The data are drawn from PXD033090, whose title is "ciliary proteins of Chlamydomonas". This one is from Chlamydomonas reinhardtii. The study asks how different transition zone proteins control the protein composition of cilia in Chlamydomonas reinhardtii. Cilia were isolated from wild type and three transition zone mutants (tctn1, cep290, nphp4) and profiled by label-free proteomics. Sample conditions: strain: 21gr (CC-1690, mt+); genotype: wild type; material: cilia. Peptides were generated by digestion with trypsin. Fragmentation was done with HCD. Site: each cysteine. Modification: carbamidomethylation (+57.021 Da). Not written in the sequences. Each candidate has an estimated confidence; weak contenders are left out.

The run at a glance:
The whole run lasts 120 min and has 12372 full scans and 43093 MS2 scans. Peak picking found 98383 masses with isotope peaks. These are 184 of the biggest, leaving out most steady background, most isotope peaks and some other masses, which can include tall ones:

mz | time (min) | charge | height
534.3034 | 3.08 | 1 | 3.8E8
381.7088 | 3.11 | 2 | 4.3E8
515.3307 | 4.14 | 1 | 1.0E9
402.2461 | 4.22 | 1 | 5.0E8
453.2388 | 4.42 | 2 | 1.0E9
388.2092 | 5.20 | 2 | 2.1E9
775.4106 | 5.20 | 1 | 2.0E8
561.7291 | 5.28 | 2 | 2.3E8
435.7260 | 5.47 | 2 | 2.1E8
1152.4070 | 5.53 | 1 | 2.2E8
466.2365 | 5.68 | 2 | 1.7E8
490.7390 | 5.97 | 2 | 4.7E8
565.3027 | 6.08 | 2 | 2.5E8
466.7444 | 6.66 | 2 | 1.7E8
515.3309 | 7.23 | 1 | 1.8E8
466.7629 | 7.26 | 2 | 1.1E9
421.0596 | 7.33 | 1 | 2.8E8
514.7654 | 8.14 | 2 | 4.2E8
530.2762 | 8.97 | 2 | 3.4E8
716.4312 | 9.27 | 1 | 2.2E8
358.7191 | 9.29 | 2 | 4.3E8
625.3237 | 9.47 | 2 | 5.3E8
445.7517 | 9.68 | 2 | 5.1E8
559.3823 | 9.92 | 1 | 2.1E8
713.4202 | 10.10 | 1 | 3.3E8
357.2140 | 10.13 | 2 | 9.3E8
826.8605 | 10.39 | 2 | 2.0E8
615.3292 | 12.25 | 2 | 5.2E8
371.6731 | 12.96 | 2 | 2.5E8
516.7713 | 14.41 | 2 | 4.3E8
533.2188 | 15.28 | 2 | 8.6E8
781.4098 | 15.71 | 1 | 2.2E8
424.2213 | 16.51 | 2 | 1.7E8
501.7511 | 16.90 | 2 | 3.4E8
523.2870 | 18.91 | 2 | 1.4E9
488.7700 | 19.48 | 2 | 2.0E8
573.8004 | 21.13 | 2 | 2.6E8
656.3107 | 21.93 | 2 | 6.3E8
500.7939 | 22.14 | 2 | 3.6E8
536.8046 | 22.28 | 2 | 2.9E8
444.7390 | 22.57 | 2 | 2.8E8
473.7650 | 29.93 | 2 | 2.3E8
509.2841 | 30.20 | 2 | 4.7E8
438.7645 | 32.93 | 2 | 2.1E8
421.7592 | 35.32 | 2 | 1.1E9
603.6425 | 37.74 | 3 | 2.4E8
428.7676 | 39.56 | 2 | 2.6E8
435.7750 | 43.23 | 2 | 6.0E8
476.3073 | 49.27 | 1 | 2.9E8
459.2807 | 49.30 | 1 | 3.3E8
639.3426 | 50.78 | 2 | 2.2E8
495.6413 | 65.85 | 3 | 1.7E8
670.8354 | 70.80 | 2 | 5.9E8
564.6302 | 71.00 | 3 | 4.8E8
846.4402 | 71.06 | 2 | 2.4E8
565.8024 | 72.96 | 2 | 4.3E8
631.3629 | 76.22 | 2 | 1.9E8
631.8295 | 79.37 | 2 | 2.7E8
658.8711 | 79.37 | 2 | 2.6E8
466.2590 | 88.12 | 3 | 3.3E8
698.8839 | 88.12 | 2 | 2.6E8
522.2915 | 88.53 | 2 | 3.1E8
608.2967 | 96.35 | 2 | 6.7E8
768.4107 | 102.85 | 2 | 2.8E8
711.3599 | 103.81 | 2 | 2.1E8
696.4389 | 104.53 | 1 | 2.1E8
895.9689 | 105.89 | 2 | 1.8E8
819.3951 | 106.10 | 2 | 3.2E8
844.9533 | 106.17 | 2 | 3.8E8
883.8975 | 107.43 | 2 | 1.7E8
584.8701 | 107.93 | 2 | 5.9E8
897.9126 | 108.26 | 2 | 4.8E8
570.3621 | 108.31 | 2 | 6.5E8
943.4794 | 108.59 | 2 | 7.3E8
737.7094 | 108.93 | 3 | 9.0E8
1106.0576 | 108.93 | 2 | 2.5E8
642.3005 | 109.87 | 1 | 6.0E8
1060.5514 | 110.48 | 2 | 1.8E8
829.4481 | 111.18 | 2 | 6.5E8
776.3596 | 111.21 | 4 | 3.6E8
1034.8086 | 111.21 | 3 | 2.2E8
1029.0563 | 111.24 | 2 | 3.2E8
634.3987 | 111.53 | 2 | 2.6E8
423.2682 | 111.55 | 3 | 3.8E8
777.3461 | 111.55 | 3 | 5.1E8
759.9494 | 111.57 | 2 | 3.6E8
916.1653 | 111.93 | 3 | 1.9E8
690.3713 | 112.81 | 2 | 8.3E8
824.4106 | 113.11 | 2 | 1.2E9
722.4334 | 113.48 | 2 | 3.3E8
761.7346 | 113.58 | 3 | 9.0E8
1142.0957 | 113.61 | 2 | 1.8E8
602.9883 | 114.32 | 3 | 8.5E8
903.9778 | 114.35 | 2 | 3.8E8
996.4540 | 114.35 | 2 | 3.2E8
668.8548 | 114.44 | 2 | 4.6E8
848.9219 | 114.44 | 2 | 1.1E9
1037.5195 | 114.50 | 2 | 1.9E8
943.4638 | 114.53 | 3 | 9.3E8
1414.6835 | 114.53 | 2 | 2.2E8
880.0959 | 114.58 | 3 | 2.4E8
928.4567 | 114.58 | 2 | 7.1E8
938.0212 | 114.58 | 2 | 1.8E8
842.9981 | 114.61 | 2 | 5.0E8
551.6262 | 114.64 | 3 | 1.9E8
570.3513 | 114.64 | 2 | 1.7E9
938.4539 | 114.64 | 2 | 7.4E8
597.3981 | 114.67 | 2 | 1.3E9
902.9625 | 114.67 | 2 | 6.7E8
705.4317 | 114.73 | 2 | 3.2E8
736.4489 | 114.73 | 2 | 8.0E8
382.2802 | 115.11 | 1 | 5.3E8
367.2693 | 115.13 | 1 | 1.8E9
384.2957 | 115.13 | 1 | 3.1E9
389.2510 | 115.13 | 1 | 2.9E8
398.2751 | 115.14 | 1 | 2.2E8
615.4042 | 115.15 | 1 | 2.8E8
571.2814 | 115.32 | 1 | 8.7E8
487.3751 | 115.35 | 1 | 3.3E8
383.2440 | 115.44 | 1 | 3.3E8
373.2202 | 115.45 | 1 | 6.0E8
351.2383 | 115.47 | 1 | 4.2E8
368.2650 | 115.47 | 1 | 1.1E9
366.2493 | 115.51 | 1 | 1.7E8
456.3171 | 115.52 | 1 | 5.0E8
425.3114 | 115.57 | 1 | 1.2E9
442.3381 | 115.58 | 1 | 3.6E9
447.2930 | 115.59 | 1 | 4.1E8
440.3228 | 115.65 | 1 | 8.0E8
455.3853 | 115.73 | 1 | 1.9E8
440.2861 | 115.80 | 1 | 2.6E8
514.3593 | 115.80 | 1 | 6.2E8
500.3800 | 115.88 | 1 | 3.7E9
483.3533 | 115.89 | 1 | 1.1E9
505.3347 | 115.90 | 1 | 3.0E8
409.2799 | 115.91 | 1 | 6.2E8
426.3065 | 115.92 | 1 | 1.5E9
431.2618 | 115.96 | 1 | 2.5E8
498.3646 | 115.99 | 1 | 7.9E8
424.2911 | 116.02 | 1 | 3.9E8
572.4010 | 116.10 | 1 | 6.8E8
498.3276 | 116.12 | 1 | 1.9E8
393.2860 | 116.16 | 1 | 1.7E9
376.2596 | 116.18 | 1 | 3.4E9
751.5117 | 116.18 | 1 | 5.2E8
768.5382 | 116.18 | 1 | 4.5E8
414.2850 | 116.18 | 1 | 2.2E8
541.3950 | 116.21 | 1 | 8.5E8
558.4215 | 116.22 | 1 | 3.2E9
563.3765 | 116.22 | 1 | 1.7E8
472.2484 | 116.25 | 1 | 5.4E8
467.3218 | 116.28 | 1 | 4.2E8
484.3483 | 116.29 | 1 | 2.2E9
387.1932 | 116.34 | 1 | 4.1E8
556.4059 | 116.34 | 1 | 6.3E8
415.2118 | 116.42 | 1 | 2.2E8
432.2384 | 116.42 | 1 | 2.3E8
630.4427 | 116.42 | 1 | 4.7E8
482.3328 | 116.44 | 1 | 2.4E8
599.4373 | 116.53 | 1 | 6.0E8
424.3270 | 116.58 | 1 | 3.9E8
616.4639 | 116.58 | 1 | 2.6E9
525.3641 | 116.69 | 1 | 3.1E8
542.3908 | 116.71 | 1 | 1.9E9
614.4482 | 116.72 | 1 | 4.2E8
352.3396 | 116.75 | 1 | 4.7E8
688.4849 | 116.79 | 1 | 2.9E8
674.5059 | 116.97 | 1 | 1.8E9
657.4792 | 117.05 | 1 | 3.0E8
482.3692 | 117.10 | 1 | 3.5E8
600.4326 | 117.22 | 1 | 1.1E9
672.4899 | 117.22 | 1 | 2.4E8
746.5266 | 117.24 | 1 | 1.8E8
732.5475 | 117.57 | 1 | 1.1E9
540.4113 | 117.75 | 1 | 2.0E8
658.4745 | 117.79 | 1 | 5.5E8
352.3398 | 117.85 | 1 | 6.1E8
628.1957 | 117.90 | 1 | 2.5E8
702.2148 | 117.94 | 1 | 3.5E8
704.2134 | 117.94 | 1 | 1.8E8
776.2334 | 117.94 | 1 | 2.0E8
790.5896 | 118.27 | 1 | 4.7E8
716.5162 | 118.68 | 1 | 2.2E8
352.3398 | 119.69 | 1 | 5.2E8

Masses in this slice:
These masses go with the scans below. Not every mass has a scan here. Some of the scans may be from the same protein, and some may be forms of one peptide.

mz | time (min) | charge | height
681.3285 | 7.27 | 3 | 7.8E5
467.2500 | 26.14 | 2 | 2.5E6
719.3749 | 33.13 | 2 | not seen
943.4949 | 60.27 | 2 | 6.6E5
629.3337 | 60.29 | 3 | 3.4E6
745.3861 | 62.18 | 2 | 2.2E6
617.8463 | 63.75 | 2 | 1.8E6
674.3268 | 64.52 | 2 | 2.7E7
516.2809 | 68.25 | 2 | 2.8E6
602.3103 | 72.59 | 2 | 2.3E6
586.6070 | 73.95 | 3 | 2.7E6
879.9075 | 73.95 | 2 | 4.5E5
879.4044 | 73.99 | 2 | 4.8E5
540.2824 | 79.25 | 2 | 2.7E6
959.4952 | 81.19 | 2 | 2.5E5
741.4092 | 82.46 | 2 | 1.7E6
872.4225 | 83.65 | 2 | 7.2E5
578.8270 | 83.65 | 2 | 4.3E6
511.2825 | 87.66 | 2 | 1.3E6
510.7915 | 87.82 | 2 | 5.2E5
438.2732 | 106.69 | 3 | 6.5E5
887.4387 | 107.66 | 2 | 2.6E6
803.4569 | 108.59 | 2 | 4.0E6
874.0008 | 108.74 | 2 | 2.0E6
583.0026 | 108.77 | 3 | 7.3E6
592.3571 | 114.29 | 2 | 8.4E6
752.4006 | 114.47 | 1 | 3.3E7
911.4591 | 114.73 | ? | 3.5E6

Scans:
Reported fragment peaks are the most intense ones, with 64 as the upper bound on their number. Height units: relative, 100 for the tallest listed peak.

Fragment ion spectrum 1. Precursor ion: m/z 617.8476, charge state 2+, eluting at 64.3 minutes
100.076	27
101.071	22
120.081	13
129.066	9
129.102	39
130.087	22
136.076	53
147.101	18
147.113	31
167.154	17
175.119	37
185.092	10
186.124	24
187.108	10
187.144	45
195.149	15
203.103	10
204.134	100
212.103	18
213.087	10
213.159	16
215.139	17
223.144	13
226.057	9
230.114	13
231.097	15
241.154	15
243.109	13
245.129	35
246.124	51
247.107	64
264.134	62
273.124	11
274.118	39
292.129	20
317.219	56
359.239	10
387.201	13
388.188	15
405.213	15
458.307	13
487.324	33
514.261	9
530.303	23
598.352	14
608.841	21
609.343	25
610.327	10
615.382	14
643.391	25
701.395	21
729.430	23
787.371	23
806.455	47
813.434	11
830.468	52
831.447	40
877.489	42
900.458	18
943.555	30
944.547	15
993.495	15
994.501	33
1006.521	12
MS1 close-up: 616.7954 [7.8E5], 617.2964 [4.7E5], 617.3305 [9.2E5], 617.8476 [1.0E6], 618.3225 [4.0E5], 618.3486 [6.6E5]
Match: QYLTNQGLLGK
How sure: confident, 99%
Other candidates: none found
Protein: Cilia- and flagella-associated protein 69 ARM repeats domain-containing protein (CHLRE_03g168200v5, A0A2K3DWV9)
Peaks accounted for:
ion	m/z
y2	204.134
a2	264.134
y3	317.219
immonium Y	136.076
y8	830.468
internal-LT-CO	187.144
y1-H2O	129.102
b2-H2O	274.118
y5	487.324
y1	147.113
y9	943.555
p-H2O++ 13C	609.343
y2-H2O	186.124
b7-H2O	787.371
y7	729.430
y1-NH3	130.087
a1	101.071
p-H2O++	608.841
b2	292.129
b8-H2O	900.458
internal-LT	215.139
b3-NH3	388.188
b3	405.213
y6	615.382
y6-NH3	598.352
b3-H2O	387.201
internal-NQ	243.109
y2-NH3	187.108

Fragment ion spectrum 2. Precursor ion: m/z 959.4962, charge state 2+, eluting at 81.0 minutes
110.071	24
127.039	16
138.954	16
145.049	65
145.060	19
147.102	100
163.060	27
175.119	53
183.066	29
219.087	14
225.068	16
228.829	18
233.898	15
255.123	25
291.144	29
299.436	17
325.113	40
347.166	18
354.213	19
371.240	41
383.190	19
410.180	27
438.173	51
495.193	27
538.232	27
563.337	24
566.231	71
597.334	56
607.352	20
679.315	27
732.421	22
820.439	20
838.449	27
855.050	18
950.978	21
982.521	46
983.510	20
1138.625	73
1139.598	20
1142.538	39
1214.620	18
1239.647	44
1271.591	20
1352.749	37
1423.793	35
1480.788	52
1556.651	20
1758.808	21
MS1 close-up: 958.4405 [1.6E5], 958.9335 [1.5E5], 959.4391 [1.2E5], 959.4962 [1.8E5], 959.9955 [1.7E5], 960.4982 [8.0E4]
Match: AGN[+0.9840]GHGALTGVGSLQPEPVR
How sure: leaning, 75%
Other candidates: another sequence or form (doubtful, 25%)
Protein: Cilia- and flagella-associated protein 69 ARM repeats domain-containing protein (CHLRE_03g168200v5, A0A2K3DWV9), if the peptide is right
Peaks accounted for:
ion	m/z
y11	1138.625
b7	566.231
y5	597.334
y1	175.119
b5	438.173
y9	982.521
y3	371.240
y13	1352.749
y14	1423.793
b6	495.193
a7	538.232
a5	410.180
b8	679.315
immonium H	110.071
p-NH3++	950.978
internal-GS	145.060
y3-NH3	354.213

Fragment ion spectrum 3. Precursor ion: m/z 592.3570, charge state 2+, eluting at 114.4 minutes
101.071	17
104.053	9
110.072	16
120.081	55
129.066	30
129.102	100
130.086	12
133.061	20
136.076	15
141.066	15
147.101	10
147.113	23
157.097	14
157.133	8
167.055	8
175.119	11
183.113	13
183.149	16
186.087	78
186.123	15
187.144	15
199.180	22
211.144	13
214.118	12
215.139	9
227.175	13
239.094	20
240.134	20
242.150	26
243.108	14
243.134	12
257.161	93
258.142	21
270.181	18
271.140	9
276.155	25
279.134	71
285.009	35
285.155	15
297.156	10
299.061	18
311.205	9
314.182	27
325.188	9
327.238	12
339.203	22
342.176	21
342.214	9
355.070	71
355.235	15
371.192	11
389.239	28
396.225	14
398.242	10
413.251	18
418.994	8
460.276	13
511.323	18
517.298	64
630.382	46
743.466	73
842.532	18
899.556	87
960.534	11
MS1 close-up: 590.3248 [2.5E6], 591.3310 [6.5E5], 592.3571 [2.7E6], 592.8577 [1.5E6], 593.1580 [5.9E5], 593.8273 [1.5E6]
Match: AGGVGVLLGALEK
How sure: confident, 99%
Other candidates: none found
Protein: Cilia- and flagella-associated protein 69 ARM repeats domain-containing protein (CHLRE_03g168200v5, A0A2K3DWV9)
Peaks accounted for:
ion	m/z
y1-H2O	129.102
a4	257.161
y9	899.556
b3	186.087
y7	743.466
y5	517.298
y6	630.382
b2	129.066
y3	389.239
a5	314.182
internal-LGA	242.150
y2	276.155
y1	147.113
y2-H2O	258.142
b5	342.176
y8	842.532
internal-GVL	270.181
a2	101.071
internal-LLGA	355.235
b4	285.155
y4	460.276
y1-NH3	130.086
internal-GGV	214.118
internal-GALE	371.192
internal-GGVG	271.140

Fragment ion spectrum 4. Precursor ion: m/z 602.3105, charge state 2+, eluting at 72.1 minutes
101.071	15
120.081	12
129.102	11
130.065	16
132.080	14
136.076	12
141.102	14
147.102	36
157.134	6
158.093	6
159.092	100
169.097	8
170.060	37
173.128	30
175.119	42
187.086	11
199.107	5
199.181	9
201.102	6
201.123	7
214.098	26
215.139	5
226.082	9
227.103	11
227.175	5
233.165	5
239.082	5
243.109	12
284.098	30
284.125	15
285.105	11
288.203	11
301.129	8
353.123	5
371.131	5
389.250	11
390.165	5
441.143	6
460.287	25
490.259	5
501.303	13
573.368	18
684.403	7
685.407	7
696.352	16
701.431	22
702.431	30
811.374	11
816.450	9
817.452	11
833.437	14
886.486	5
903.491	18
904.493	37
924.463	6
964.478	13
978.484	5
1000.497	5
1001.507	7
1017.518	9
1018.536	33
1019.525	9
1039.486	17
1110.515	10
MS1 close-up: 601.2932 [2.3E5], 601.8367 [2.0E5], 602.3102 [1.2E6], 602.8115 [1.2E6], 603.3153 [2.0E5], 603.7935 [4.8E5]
Match: WNSDQLATLR
How sure: confident, 99%
Other candidates: none found
Protein: Cilia- and flagella-associated protein 69 ARM repeats domain-containing protein (CHLRE_03g168200v5, A0A2K3DWV9)
Peaks accounted for:
ion	m/z
immonium W	159.092
y1	175.119
b2-NH3	284.098
y4	460.287
y6	701.431
y8	903.491
y5	573.368
immonium Q	101.071
y2	288.203
y3	389.250
y7	816.450
y9	1017.518
b2	301.129
y6-NH3	684.403
y1-NH3	158.093
b3-NH3	371.131
y9-NH3	1000.497

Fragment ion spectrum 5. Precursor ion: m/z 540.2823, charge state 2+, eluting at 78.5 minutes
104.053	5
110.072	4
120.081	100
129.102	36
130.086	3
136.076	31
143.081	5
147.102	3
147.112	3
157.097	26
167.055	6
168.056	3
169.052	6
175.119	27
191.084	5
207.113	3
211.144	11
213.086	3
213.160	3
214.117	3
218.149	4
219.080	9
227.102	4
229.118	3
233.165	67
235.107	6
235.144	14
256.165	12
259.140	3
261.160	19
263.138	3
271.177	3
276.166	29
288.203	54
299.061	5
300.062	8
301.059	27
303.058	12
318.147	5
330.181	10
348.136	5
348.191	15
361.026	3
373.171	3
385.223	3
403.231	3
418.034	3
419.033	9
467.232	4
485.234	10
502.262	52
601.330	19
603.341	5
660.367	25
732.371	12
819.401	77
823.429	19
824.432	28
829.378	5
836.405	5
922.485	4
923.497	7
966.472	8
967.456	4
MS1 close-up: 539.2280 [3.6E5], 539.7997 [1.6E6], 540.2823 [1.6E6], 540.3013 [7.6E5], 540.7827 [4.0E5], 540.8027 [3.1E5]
Match: LFSMVPETR
How sure: confident, 99%
Other candidates: none found
Protein: Cilia- and flagella-associated protein 69 ARM repeats domain-containing protein (CHLRE_03g168200v5, A0A2K3DWV9)
Peaks accounted for:
ion	m/z
immonium F	120.081
y7	819.401
a2	233.165
y4	502.262
y2	276.166
y1	175.119
b2	261.160
y5	601.330
b3	348.191
y6	732.371
y4-NH3	485.234
b3-H2O	330.181
internal-SM	219.080
y8	966.472
internal-FS	235.107
internal-SMV	318.147
immonium M	104.053
internal-SM-CO	191.084
internal-PE	227.102
internal-FS-CO	207.113
y2-NH3	259.140
Further peaks fit a co-eluting peptide: GVVYGSLDIR (2+, m/z 539.80): b2 157.097, b3 256.165, y2 288.203, y3 403.231, y6 660.367, y7 823.429

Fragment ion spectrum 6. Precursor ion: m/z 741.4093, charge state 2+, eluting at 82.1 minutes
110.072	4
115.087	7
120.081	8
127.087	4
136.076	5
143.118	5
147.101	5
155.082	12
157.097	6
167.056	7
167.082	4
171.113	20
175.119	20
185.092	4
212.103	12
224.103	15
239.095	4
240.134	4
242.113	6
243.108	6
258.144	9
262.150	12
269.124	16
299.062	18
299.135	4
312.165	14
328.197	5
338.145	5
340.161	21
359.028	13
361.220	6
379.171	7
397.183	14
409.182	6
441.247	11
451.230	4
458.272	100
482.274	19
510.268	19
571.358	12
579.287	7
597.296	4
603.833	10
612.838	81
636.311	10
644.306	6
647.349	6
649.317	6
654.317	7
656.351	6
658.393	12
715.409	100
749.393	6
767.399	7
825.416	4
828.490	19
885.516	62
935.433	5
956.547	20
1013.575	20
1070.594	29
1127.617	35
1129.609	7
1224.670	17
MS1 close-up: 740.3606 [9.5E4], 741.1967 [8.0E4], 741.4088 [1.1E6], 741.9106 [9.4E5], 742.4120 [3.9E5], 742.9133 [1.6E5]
Match: LGSPGGGAGIGSIPVSR
How sure: confident, 99%
Other candidates: none found
Protein: Cilia- and flagella-associated protein 69 ARM repeats domain-containing protein (CHLRE_03g168200v5, A0A2K3DWV9)
Peaks accounted for:
ion	m/z
y7	715.409
y4	458.272
y14++	612.838
y9	885.516
y13	1127.617
y12	1070.594
internal-PGGGA	340.161
y11	1013.575
b2	171.113
y10	956.547
y1	175.119
y8	828.490
y14	1224.670
internal-PGGG	269.124
internal-GSP-H2O	224.103
internal-PGGGAG	397.183
internal-PG	155.082
y2	262.150
internal-PGG	212.103
y5	571.358
y6	658.393
y4-NH3	441.247
y14-H2O++	603.833
b9-H2O	636.311
b3	258.144
b8-H2O	579.287
b9	654.317
b10	767.399
internal-SP-CO	157.097
y15++	656.351
y15-H2O++	647.349
b10-H2O	749.393
internal-GSP	242.113
y3	361.220
internal-GGGA	243.108
a2	143.118
b8	597.296
b3-H2O	240.134
internal-PG-CO	127.087
internal-SP	185.092
internal-GSPG	299.135
internal-SP-H2O	167.082
b6-H2O	451.230

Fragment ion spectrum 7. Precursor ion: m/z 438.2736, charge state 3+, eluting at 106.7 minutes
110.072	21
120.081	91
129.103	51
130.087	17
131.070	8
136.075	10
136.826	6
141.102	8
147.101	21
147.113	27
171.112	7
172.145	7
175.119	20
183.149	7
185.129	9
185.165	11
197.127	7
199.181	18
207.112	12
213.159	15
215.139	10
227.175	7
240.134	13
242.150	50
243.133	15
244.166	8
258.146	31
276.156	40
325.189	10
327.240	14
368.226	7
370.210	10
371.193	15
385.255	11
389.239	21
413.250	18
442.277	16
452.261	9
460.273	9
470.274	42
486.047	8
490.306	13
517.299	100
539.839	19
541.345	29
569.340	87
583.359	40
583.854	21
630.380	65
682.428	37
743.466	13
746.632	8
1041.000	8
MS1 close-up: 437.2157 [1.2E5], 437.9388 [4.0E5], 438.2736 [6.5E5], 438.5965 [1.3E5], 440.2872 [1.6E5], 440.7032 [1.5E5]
Match: KAGGVGVLLGALEK picked at isotope +1
How sure: confident, 99%
Other candidates: none found
Protein: Cilia- and flagella-associated protein 69 ARM repeats domain-containing protein (CHLRE_03g168200v5, A0A2K3DWV9)
Peaks accounted for:
ion	m/z
y5	517.299
b3-H2O++	120.081
b7	569.340
y6	630.380
y1-H2O	129.103
internal-LGA	242.150
b6	470.274
b13++	583.359
y2	276.156
b8	682.428
y2-H2O	258.146
a7	541.345
y1	147.113
y3	389.239
b5	413.250
internal-LL-CO	199.181
y1-NH3	130.087
a6	442.277
internal-LE	243.133
internal-VL	213.159
internal-GALE	371.193
b3-NH3	240.134
y7	743.466
internal-VL-CO	185.165
a5	385.255
internal-LE-CO	215.139
b6-H2O	452.261
y4	460.273
internal-AL	185.129
internal-LG	171.112
internal-LL	227.175
a2	172.145

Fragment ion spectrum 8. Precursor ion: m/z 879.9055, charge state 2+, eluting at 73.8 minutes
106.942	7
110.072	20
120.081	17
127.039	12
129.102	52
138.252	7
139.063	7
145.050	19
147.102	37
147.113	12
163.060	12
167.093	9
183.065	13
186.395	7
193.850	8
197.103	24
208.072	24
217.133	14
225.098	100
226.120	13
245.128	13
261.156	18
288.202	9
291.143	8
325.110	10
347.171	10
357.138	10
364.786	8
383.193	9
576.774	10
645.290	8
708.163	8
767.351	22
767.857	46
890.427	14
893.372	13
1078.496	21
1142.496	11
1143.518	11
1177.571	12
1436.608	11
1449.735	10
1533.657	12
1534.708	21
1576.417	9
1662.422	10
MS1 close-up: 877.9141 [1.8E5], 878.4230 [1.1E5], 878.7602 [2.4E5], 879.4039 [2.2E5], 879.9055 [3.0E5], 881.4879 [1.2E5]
Match: SHPFFHDWQSDLNK picked at isotope +1
How sure: leaning, 70%
Other candidates: another sequence or form (doubtful, 30%)
Protein: Cilia- and flagella-associated protein 69 ARM repeats domain-containing protein (CHLRE_03g168200v5, A0A2K3DWV9), if the peptide is right
Peaks accounted for:
ion	m/z
b2	225.098
y1-H2O	129.102
y12++ 13C	767.857
a2	197.103
y12++	767.351
immonium H	110.072
y2	261.156
immonium F	120.081
y7	890.427
y1	147.113
y9	1142.496
y10++	645.290

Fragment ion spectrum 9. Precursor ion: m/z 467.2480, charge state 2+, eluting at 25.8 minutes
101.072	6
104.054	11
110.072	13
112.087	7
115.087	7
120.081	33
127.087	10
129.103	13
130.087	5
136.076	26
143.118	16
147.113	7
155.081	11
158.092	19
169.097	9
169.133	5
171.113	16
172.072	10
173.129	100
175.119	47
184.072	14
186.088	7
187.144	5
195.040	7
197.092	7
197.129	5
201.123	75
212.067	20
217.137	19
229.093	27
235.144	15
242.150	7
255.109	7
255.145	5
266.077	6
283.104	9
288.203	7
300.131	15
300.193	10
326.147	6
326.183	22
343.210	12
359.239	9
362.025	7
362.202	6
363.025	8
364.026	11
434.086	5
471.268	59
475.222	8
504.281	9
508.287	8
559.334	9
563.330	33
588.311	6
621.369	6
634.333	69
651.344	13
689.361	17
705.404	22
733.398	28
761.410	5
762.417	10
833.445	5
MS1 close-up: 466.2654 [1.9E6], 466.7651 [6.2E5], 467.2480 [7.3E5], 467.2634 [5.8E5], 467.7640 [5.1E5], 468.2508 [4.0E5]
Match: NNAAGFAIR
How sure: confident, 99%
Other candidates: none found
Protein: Cilia- and flagella-associated protein 69 ARM repeats domain-containing protein (CHLRE_03g168200v5, A0A2K3DWV9)
Peaks accounted for:
ion	m/z
y1	175.119
y5	563.330
immonium F	120.081
b2	229.093
y7	705.404
b2-NH3	212.067
y1-NH3	158.092
b3	300.131
y3	359.239
b3-NH3	283.104
y2	288.203
immonium R-NH3	112.087

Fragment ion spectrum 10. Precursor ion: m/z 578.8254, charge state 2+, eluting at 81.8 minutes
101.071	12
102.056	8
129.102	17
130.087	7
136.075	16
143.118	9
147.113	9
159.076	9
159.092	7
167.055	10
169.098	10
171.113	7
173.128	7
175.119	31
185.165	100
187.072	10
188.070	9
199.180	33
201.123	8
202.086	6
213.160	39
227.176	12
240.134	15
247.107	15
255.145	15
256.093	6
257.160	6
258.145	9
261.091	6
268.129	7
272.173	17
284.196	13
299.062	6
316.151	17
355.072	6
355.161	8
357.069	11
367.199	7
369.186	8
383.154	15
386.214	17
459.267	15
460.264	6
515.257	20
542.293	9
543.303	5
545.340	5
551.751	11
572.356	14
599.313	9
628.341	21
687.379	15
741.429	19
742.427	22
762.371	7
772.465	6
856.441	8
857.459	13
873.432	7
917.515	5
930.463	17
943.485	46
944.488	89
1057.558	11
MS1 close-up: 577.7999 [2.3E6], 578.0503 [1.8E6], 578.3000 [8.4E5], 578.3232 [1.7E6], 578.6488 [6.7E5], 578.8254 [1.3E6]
Match: VLSDLLENPR picked at isotope +1
How sure: confident, 99%
Other candidates: none found
Protein: Cilia- and flagella-associated protein 69 ARM repeats domain-containing protein (CHLRE_03g168200v5, A0A2K3DWV9)
Peaks accounted for:
ion	m/z
a2	185.165
y8 13C	944.488
y8	943.485
b2	213.160
y1	175.119
y6 13C	742.427
y5	628.341
y4	515.257
y6	741.429
y2	272.173
y3	386.214
internal-LSD	316.151
y2-NH3	255.145
y3-NH3	369.186
immonium E	102.056

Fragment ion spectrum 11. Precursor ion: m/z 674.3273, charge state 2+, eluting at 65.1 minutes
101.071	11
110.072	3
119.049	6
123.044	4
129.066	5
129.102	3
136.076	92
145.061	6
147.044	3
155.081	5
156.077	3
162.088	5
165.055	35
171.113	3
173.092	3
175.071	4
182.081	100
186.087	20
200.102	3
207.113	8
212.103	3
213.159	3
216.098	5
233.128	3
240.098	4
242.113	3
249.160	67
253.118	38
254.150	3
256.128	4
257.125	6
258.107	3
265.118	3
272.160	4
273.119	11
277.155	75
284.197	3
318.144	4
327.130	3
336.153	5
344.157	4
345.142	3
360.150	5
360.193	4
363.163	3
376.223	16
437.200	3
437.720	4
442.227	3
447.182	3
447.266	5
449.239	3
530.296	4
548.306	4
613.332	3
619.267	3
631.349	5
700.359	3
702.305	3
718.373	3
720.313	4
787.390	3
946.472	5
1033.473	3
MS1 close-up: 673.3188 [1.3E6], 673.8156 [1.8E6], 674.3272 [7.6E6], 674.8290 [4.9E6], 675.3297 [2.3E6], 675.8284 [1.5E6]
Match: not identified

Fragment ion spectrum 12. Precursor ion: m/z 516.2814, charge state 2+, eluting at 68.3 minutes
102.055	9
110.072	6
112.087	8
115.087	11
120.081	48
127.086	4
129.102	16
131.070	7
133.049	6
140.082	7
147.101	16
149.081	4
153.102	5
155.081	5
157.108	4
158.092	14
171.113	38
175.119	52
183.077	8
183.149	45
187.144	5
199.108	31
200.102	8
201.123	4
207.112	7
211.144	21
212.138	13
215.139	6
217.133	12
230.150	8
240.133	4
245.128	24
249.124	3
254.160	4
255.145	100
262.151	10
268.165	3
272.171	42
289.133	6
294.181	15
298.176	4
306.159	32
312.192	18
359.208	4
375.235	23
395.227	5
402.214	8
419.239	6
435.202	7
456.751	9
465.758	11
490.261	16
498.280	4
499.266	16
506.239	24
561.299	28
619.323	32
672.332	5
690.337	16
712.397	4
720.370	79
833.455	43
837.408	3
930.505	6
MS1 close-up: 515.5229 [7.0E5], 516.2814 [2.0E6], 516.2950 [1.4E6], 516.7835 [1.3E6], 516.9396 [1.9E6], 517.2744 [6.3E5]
Match: TPLTLAEMR
How sure: confident, 99%
Other candidates: none found
Protein: Cilia- and flagella-associated protein 69 ARM repeats domain-containing protein (CHLRE_03g168200v5, A0A2K3DWV9)
Peaks accounted for:
ion	m/z
y6	720.370
y1	175.119
internal-PL-CO	183.149
y7	833.455
a2	171.113
y2	306.159
y5	619.323
b2	199.108
y4	506.239
internal-PL	211.144
b3	312.192
b3-H2O	294.181
y1-NH3	158.092
y8++	465.758
y8-H2O++	456.751
immonium E	102.055
immonium R-NH3	112.087
y3	435.202
y2-NH3	289.133
y8	930.505
internal-LT	215.139
internal-LT-CO	187.144
b4-H2O	395.227
y1-H2O	157.108
Further peaks fit a co-eluting peptide: AQKPLSSFEADISR (3+, m/z 516.94): b2 200.102, y2 262.151, y3 375.235, y4 490.261, y5 561.299, y6 690.337, b7 712.397, y7 837.408

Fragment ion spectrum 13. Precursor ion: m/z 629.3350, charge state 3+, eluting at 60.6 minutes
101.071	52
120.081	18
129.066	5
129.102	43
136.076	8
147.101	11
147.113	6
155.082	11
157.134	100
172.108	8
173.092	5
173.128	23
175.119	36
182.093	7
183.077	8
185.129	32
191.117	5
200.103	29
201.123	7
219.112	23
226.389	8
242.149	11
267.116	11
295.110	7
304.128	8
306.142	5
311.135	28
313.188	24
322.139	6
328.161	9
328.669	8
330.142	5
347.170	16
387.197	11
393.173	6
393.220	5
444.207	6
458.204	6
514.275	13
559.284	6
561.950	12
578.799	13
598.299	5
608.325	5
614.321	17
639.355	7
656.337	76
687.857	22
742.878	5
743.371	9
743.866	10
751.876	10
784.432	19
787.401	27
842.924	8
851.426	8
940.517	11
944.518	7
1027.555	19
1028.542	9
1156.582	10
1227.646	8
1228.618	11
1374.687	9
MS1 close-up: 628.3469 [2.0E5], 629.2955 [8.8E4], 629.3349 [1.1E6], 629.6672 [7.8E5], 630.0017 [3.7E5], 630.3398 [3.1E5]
Match: AIQAQFAESGVKPTAPDR
How sure: confident, 99%
Other candidates: none found
Protein: Cilia- and flagella-associated protein 69 ARM repeats domain-containing protein (CHLRE_03g168200v5, A0A2K3DWV9)
Peaks accounted for:
ion	m/z
a2	157.134
y6	656.337
immonium Q	101.071
y1	175.119
b2	185.129
internal-QA	200.103
y15++	787.401
b3	313.188
internal-FA	219.112
y13++	687.857
y7	784.432
y10	1027.555
immonium F	120.081
y12++	614.321
internal-AQF	347.170
y11++	578.799
y10++	514.275
internal-IQ	242.149
internal-TA-H2O	155.082
y3	387.197
y9	940.517
y14-NH3++ 13C	743.866
y11	1156.582
y14++	751.876
internal-QAQ	328.161
y14-NH3++	743.371
y13	1374.687
y16++	851.426
internal-QA-CO	172.108
y16-NH3++	842.924
y6++	328.669
y12	1227.646
y5	559.284
y14-H2O++	742.878
internal-FA-CO	191.117
internal-TA	173.092

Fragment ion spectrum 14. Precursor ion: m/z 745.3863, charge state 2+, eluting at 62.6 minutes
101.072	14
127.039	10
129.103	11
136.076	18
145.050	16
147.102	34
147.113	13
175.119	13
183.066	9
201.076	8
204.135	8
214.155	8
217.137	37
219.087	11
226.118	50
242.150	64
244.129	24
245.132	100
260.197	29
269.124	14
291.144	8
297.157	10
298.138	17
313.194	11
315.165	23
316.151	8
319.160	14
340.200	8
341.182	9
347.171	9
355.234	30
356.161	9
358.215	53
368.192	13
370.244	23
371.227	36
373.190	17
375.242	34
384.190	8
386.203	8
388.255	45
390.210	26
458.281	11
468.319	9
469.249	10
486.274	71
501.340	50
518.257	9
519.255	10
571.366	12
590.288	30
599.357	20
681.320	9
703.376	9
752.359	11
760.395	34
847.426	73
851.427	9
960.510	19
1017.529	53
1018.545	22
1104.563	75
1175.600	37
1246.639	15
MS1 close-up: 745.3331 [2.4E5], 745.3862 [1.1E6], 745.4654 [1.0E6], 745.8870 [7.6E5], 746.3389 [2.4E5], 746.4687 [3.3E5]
Match: GSVAASGLSGIAEGSAR
How sure: confident, 99%
Other candidates: none found
Protein: Cilia- and flagella-associated protein 69 ARM repeats domain-containing protein (CHLRE_03g168200v5, A0A2K3DWV9)
Peaks accounted for:
ion	m/z
y12	1104.563
y9	847.426
internal-VAA	242.150
y11	1017.529
b3-H2O	226.118
y13	1175.600
internal-LSGI	371.227
y8	760.395
y6	590.288
y4	390.210
b3	244.129
b4	315.165
y10	960.510
y14	1246.639
y1	175.119
b5-H2O	368.192
b4-H2O	297.157
y5	519.255
y7	703.376
b5	386.203

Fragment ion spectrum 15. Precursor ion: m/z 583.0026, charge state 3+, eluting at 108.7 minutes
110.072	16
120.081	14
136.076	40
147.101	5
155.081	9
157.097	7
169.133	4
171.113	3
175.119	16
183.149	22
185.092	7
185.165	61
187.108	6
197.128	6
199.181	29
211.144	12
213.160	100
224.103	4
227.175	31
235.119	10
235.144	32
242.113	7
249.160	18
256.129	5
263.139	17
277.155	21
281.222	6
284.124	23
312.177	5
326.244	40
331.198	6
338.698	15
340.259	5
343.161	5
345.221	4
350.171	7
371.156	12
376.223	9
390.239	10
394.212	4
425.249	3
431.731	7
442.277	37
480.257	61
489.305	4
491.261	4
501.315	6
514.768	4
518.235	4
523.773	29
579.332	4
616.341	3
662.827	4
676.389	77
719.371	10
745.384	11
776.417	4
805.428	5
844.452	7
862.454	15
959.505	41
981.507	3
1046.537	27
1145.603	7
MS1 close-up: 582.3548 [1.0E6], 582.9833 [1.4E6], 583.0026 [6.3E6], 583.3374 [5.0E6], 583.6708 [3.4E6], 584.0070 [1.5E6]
Match: VLLLYVSPGEPHPAVR
How sure: confident, 99%
Other candidates: none found
Protein: Cilia- and flagella-associated protein 69 ARM repeats domain-containing protein (CHLRE_03g168200v5, A0A2K3DWV9)
Peaks accounted for:
ion	m/z
b2	213.160
y6	676.389
y9++	480.257
a2	185.165
y9	959.505
b3	326.244
immonium Y	136.076
y4	442.277
internal-YV-CO	235.144
internal-LL	227.175
internal-LL-CO	199.181
y10++	523.773
y10	1046.537
internal-PGE	284.124
internal-LY	277.155
internal-LY-CO	249.160
internal-YV	263.139
y1	175.119
immonium H	110.072
y8	862.454
y6++	338.698
internal-SPGE	371.156
internal-LLY	390.239
internal-PH	235.119
internal-PG	155.081
internal-LYV	376.223
y11	1145.603
internal-YVS	350.171
y8++	431.731
internal-SP-CO	157.097
internal-SP	185.092
internal-SPG	242.113
internal-VS	187.108
y7	805.428
internal-LLL	340.259
y3	345.221
internal-PGEPH	518.235
internal-SPG-H2O	224.103
y10-H2O++	514.768
y5	579.332
internal-LLYV	489.305
y7-H2O++	394.212
y4-NH3	425.249
internal-AV	171.113

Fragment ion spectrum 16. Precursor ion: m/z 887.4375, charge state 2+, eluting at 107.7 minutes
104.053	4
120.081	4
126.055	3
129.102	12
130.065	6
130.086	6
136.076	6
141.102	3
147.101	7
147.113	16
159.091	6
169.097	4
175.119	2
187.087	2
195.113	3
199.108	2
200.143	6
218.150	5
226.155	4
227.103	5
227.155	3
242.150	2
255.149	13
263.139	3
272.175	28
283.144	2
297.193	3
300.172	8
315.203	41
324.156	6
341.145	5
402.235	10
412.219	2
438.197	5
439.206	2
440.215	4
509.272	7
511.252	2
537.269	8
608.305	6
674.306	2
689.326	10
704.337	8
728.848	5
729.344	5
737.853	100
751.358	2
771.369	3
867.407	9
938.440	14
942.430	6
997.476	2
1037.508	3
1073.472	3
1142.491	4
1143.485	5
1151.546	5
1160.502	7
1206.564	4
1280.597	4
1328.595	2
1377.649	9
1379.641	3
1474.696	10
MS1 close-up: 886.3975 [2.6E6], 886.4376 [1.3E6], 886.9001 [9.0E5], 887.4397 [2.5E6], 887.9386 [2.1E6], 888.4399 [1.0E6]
Match: WLPPENVAYGNMSPAK
How sure: confident, 99%
Other candidates: none found
Protein: Cilia- and flagella-associated protein 69 ARM repeats domain-containing protein (CHLRE_03g168200v5, A0A2K3DWV9)
Peaks accounted for:
ion	m/z
y14++	737.853
y3	315.203
a2	272.175
y1	147.113
y9	938.440
y1-H2O	129.102
y14	1474.696
y4	402.235
y13++	689.326
y8	867.407
y13	1377.649
internal-PPENV	537.269
b2	300.172
y7	704.337
immonium W	159.091
internal-PPE	324.156
immonium Y	136.076
y1-NH3	130.086
internal-PPENVA	608.305
internal-PE	227.103
internal-PPEN	438.197
y14-NH3++	729.344
internal-PEN	341.145
y2	218.150
y14-H2O++	728.848
y11	1151.546
internal-PA	169.097
y12	1280.597
immonium M	104.053
internal-PENV	440.215
y3-H2O	297.193
internal-PP	195.113
internal-PA-CO	141.102
y10	1037.508
internal-PENVA	511.252
internal-PE-CO	199.108

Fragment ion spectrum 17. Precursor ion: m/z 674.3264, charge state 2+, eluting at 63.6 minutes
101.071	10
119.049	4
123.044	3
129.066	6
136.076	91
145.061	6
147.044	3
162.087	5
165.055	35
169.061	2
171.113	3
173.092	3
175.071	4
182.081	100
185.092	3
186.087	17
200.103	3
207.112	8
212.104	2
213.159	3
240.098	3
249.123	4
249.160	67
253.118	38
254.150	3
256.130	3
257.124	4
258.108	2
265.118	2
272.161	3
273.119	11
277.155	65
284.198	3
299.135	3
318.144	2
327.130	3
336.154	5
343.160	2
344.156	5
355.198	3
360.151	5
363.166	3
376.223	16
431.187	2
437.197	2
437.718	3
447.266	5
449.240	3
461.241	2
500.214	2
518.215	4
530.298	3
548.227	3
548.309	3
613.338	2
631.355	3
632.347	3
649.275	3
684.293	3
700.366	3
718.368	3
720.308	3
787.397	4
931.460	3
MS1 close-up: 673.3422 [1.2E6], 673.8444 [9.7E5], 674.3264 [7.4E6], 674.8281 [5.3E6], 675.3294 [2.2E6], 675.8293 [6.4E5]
Match: GAGGGRSSSRDGQR
How sure: doubtful, 25%
Other candidates: another sequence or form (leaning, 75%)
Protein: N-acetyltransferase domain-containing protein (CHLRE_10g428966v5, A0A2K3D9Q3), if the peptide is right
Peaks accounted for:
ion	m/z
b3	186.087
a2	101.071
b2	129.066
y8-H2O++	437.718
y6	718.368

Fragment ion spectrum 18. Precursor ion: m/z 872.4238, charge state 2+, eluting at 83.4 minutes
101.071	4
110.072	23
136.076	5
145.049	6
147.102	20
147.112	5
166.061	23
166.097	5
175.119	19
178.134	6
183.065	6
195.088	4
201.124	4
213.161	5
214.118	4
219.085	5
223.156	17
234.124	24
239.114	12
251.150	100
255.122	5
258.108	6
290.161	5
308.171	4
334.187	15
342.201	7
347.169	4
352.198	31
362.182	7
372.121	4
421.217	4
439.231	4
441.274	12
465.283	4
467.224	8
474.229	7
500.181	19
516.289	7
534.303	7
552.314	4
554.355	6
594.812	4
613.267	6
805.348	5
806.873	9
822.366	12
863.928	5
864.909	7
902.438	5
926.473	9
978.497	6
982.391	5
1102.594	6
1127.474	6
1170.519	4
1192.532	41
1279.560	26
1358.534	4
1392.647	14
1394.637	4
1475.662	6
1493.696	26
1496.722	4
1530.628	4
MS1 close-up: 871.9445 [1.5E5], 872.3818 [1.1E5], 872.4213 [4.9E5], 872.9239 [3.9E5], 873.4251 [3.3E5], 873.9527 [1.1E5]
Match: LHTLSPLCPEEYER
How sure: confident, 99%
Other candidates: none found
Protein: Cilia- and flagella-associated protein 69 ARM repeats domain-containing protein (CHLRE_03g168200v5, A0A2K3DWV9)
Peaks accounted for:
ion	m/z
b2	251.150
y9	1192.532
b3	352.198
y12	1493.696
y10	1279.560
immonium H	110.072
y1	175.119
a2	223.156
b3-H2O	334.187
y11	1392.647
internal-HT	239.114
y6	822.366
y13-H2O++	806.873
y3	467.224
b5-H2O	534.303
y7	982.391
immonium Y	136.076
internal-HTLS	439.231
internal-LS	201.124
b5	552.314
b4	465.283

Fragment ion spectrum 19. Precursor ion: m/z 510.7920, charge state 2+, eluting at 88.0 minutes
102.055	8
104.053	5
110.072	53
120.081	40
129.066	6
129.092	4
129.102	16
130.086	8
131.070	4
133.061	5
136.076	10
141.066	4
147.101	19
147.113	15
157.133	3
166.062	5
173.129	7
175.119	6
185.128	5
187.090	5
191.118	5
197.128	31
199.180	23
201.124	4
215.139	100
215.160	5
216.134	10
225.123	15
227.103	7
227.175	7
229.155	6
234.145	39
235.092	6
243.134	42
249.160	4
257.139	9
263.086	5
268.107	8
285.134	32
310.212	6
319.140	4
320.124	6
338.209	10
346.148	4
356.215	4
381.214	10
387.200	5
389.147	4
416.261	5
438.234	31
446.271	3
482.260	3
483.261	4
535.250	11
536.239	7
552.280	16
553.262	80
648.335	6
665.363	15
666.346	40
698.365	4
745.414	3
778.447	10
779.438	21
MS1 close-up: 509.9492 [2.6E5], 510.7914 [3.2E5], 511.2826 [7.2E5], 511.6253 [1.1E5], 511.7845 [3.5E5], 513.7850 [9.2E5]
Match: ELLLNGFSK
How sure: confident, 99%
Other candidates: none found
Protein: Cilia- and flagella-associated protein 69 ARM repeats domain-containing protein (CHLRE_03g168200v5, A0A2K3DWV9)
Peaks accounted for:
ion	m/z
a2	215.139
b2	243.134
immonium F	120.081
y2	234.145
y4	438.234
internal-LL-CO	199.180
y1-H2O	129.102
y5	552.280
b2-H2O	225.123
y6	665.363
y1	147.113
y5-NH3	535.250
b3-H2O	338.209
y7	778.447
y3	381.214
y2-H2O	216.134
y1-NH3	130.086
a1	102.055
internal-LL	227.175
y6-NH3	648.335
b3	356.215
internal-NGF	319.140
y8++	446.271

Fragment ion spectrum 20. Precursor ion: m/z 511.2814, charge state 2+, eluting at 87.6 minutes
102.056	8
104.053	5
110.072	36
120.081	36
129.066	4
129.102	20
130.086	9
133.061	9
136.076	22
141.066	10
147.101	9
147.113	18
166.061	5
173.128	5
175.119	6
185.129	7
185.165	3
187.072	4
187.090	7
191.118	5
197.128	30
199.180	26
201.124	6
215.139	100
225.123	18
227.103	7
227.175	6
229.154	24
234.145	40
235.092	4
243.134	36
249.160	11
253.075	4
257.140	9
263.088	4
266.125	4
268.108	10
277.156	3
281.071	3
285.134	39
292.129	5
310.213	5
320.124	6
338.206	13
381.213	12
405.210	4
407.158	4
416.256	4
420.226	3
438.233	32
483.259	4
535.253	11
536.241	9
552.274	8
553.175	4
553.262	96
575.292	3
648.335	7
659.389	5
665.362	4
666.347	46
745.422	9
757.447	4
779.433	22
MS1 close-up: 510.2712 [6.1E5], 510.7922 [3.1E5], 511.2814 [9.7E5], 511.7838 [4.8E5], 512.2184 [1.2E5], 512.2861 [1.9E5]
Compared with scan 19, this peptide measures about 0.98 Da heavier. Shared peaks include scan 19's b2, y1, y2, y3 and y4. Shifted by that mass: scan 19's y5 to 553.262, y6 to 666.347, y7 to 779.433.
Match: ELLLN[+0.9840]GFSK
How sure: confident, 99%
Other candidates: none found
Protein: Cilia- and flagella-associated protein 69 ARM repeats domain-containing protein (CHLRE_03g168200v5, A0A2K3DWV9)
Peaks accounted for:
ion	m/z
a2	215.139
y5	553.262
y6	666.347
y2	234.145
b2	243.134
immonium F	120.081
y4	438.233
internal-LL-CO	199.180
y7	779.433
y1-H2O	129.102
y1	147.113
b2-H2O	225.123
b3-H2O	338.206
y3	381.213
y5-H2O	535.253
y1-NH3	130.086
y5-NH3	536.241
a1	102.056
y6-H2O	648.335
internal-N[+0.9840]GF	320.124
internal-LL	227.175
internal-GFS	292.129
internal-N[+0.9840]GFS	407.158
y4-H2O	420.226

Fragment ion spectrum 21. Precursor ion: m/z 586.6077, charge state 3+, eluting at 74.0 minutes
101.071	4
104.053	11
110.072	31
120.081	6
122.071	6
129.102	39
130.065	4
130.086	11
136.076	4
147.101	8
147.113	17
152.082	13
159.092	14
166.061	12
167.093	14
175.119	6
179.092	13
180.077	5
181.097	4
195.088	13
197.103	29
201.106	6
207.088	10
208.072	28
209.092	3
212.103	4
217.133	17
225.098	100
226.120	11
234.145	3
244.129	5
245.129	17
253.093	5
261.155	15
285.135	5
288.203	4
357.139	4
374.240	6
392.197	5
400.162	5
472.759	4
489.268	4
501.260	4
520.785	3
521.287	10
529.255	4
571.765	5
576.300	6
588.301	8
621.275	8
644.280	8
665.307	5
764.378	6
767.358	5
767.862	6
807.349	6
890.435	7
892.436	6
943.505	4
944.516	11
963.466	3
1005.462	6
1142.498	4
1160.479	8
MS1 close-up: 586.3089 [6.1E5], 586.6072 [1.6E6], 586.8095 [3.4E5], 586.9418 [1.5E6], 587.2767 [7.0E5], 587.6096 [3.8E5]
Match: SHPFFHDWQSDLNK
How sure: confident, 99%
Other candidates: none found
Protein: Cilia- and flagella-associated protein 69 ARM repeats domain-containing protein (CHLRE_03g168200v5, A0A2K3DWV9)
Peaks accounted for:
ion	m/z
b2	225.098
y1-H2O	129.102
immonium H	110.072
a2	197.103
internal-PF-CO	217.133
internal-PF	245.129
y1	147.113
y2	261.155
immonium W	159.092
y1-NH3	130.086
b2-H2O	207.088
internal-PFFHD	644.280
y7	890.435
y8	1005.462
y3	374.240
y5	576.300
y12++ 13C	767.862
immonium F	120.081
y12++	767.358
y9++	571.765
internal-FH	285.135
y2-NH3	244.129
internal-PFF	392.197
internal-HD	253.093
internal-FHD	400.162
internal-HPFF	529.255
y4	489.268
immonium Q	101.071

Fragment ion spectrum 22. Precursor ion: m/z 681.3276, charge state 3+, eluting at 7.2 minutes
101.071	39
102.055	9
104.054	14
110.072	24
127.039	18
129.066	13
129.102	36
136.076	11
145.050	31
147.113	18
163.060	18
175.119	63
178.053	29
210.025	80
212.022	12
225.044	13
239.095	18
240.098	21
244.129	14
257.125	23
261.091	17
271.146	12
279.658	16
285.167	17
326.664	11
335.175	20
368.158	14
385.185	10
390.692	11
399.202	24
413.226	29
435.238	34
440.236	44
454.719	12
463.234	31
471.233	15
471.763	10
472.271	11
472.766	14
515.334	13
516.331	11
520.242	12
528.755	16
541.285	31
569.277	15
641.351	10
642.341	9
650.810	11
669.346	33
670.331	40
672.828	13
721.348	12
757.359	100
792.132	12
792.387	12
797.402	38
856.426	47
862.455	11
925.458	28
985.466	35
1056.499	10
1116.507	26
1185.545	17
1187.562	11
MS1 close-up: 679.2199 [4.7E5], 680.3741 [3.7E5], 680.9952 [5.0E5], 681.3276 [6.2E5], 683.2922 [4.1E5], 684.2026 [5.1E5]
Match: RQQQQQQMEVSTEGAHR picked at isotope +1
How sure: confident, 99%
Other candidates: none found
Protein: Uncharacterized protein (CHLRE_06g252850v5, A0A2K3DM22)
Peaks accounted for:
ion	m/z
y7	757.359
y1	175.119
y8	856.426
y4	440.236
y6	670.331
immonium Q	101.071
b6	797.402
y9	985.466
b5	669.346
b4	541.285
b7++	463.234
b3	413.226
b7	925.458
y10	1116.507
immonium H	110.072
b6++	399.202
internal-QQ	257.125
b5++	335.175
b2	285.167
internal-ME	261.091
b9	1185.545
b8++	528.755
y5	569.277
immonium M	104.054
internal-GA	129.066
b8-NH3++	520.242
b7-NH3++	454.719
b4++	271.146
b5-NH3++	326.664
b6-NH3++	390.692
internal-QQQ	385.185
a5	641.351
b8	1056.499
immonium E	102.055

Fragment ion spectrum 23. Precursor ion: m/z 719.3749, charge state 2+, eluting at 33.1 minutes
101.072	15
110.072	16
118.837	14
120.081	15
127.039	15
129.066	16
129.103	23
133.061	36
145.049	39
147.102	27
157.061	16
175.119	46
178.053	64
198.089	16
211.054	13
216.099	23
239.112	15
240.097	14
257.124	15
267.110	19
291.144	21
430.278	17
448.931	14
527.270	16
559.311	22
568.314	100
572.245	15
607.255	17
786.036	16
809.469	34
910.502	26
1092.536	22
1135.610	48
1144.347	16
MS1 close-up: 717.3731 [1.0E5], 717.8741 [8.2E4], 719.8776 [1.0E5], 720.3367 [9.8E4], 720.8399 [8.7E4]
Match: AGSSPGATHLEAALR
How sure: confident, 99%
Other candidates: none found
Protein: Cilia- and flagella-associated protein 69 ARM repeats domain-containing protein (CHLRE_03g168200v5, A0A2K3DWV9)
Peaks accounted for:
ion	m/z
y11++	568.314
y11	1135.610
y1	175.119
y7	809.469
y8	910.502
b3	216.099
y5	559.311
y4	430.278
b3-H2O	198.089
b2	129.066
immonium H	110.072
internal-TH	239.112
a2	101.072

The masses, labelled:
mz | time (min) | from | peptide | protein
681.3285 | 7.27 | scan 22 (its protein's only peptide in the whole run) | RQQQQQQMEVSTEGAHR picked at isotope +1 | Uncharacterized protein (A0A2K3DM22) (rests on one peptide)
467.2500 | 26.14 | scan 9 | NNAAGFAIR | Cilia- and flagella-associated protein 69 ARM repeats domain-containing protein (A0A2K3DWV9)
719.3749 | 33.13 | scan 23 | AGSSPGATHLEAALR | Cilia- and flagella-associated protein 69 ARM repeats domain-containing protein (A0A2K3DWV9)
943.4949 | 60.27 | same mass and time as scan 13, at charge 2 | AIQAQFAESGVKPTAPDR | Cilia- and flagella-associated protein 69 ARM repeats domain-containing protein (A0A2K3DWV9)
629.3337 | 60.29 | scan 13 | AIQAQFAESGVKPTAPDR | Cilia- and flagella-associated protein 69 ARM repeats domain-containing protein (A0A2K3DWV9)
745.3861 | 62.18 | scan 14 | GSVAASGLSGIAEGSAR | Cilia- and flagella-associated protein 69 ARM repeats domain-containing protein (A0A2K3DWV9)
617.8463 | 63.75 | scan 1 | QYLTNQGLLGK | Cilia- and flagella-associated protein 69 ARM repeats domain-containing protein (A0A2K3DWV9)
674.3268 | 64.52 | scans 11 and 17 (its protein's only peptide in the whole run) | GAGGGRSSSRDGQR (only a guess) | N-acetyltransferase domain-containing protein (A0A2K3D9Q3), if the peptide is right (rests on one peptide)
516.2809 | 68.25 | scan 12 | TPLTLAEMR | Cilia- and flagella-associated protein 69 ARM repeats domain-containing protein (A0A2K3DWV9)
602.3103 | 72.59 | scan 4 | WNSDQLATLR | Cilia- and flagella-associated protein 69 ARM repeats domain-containing protein (A0A2K3DWV9)
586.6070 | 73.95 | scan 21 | SHPFFHDWQSDLNK | Cilia- and flagella-associated protein 69 ARM repeats domain-containing protein (A0A2K3DWV9)
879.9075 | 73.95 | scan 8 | SHPFFHDWQSDLNK picked at isotope +1 (uncertain) | Cilia- and flagella-associated protein 69 ARM repeats domain-containing protein (A0A2K3DWV9), if the peptide is right
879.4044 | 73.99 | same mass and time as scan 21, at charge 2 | SHPFFHDWQSDLNK | Cilia- and flagella-associated protein 69 ARM repeats domain-containing protein (A0A2K3DWV9)
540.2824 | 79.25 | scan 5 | LFSMVPETR | Cilia- and flagella-associated protein 69 ARM repeats domain-containing protein (A0A2K3DWV9)
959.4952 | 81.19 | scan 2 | AGN[+0.9840]GHGALTGVGSLQPEPVR (uncertain) | Cilia- and flagella-associated protein 69 ARM repeats domain-containing protein (A0A2K3DWV9), if the peptide is right
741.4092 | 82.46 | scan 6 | LGSPGGGAGIGSIPVSR | Cilia- and flagella-associated protein 69 ARM repeats domain-containing protein (A0A2K3DWV9)
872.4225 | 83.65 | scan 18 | LHTLSPLCPEEYER | Cilia- and flagella-associated protein 69 ARM repeats domain-containing protein (A0A2K3DWV9)
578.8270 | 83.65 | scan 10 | VLSDLLENPR picked at isotope +1 | Cilia- and flagella-associated protein 69 ARM repeats domain-containing protein (A0A2K3DWV9)
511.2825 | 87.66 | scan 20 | ELLLN[+0.9840]GFSK | Cilia- and flagella-associated protein 69 ARM repeats domain-containing protein (A0A2K3DWV9)
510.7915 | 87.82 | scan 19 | ELLLNGFSK | Cilia- and flagella-associated protein 69 ARM repeats domain-containing protein (A0A2K3DWV9)
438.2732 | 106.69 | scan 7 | KAGGVGVLLGALEK picked at isotope +1 | Cilia- and flagella-associated protein 69 ARM repeats domain-containing protein (A0A2K3DWV9)
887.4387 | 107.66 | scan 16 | WLPPENVAYGNMSPAK | Cilia- and flagella-associated protein 69 ARM repeats domain-containing protein (A0A2K3DWV9)
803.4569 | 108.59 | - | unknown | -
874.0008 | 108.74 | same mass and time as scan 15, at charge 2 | VLLLYVSPGEPHPAVR | Cilia- and flagella-associated protein 69 ARM repeats domain-containing protein (A0A2K3DWV9)
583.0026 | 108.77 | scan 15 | VLLLYVSPGEPHPAVR | Cilia- and flagella-associated protein 69 ARM repeats domain-containing protein (A0A2K3DWV9)
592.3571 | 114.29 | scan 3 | AGGVGVLLGALEK | Cilia- and flagella-associated protein 69 ARM repeats domain-containing protein (A0A2K3DWV9)
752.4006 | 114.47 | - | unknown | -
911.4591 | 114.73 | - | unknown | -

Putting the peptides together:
- Scans 1, 3, 4, 5, 6, 7, 9, 10, 12, 13, 14, 15, 16, 18, 19, 20, 21 and 23: 17 peptides of Cilia- and flagella-associated protein 69 ARM repeats domain-containing protein (CHLRE_03g168200v5, A0A2K3DWV9). These scans cover residues 45-53, 163-173, 361-394, 510-518, 612-627, 629-638, 645-658, 669-683, 688-696, 775-788, 849-872, 915-930, 990-1007 and 1069-1077 of its 1102 residues. Scans 2 and 8 may belong here too.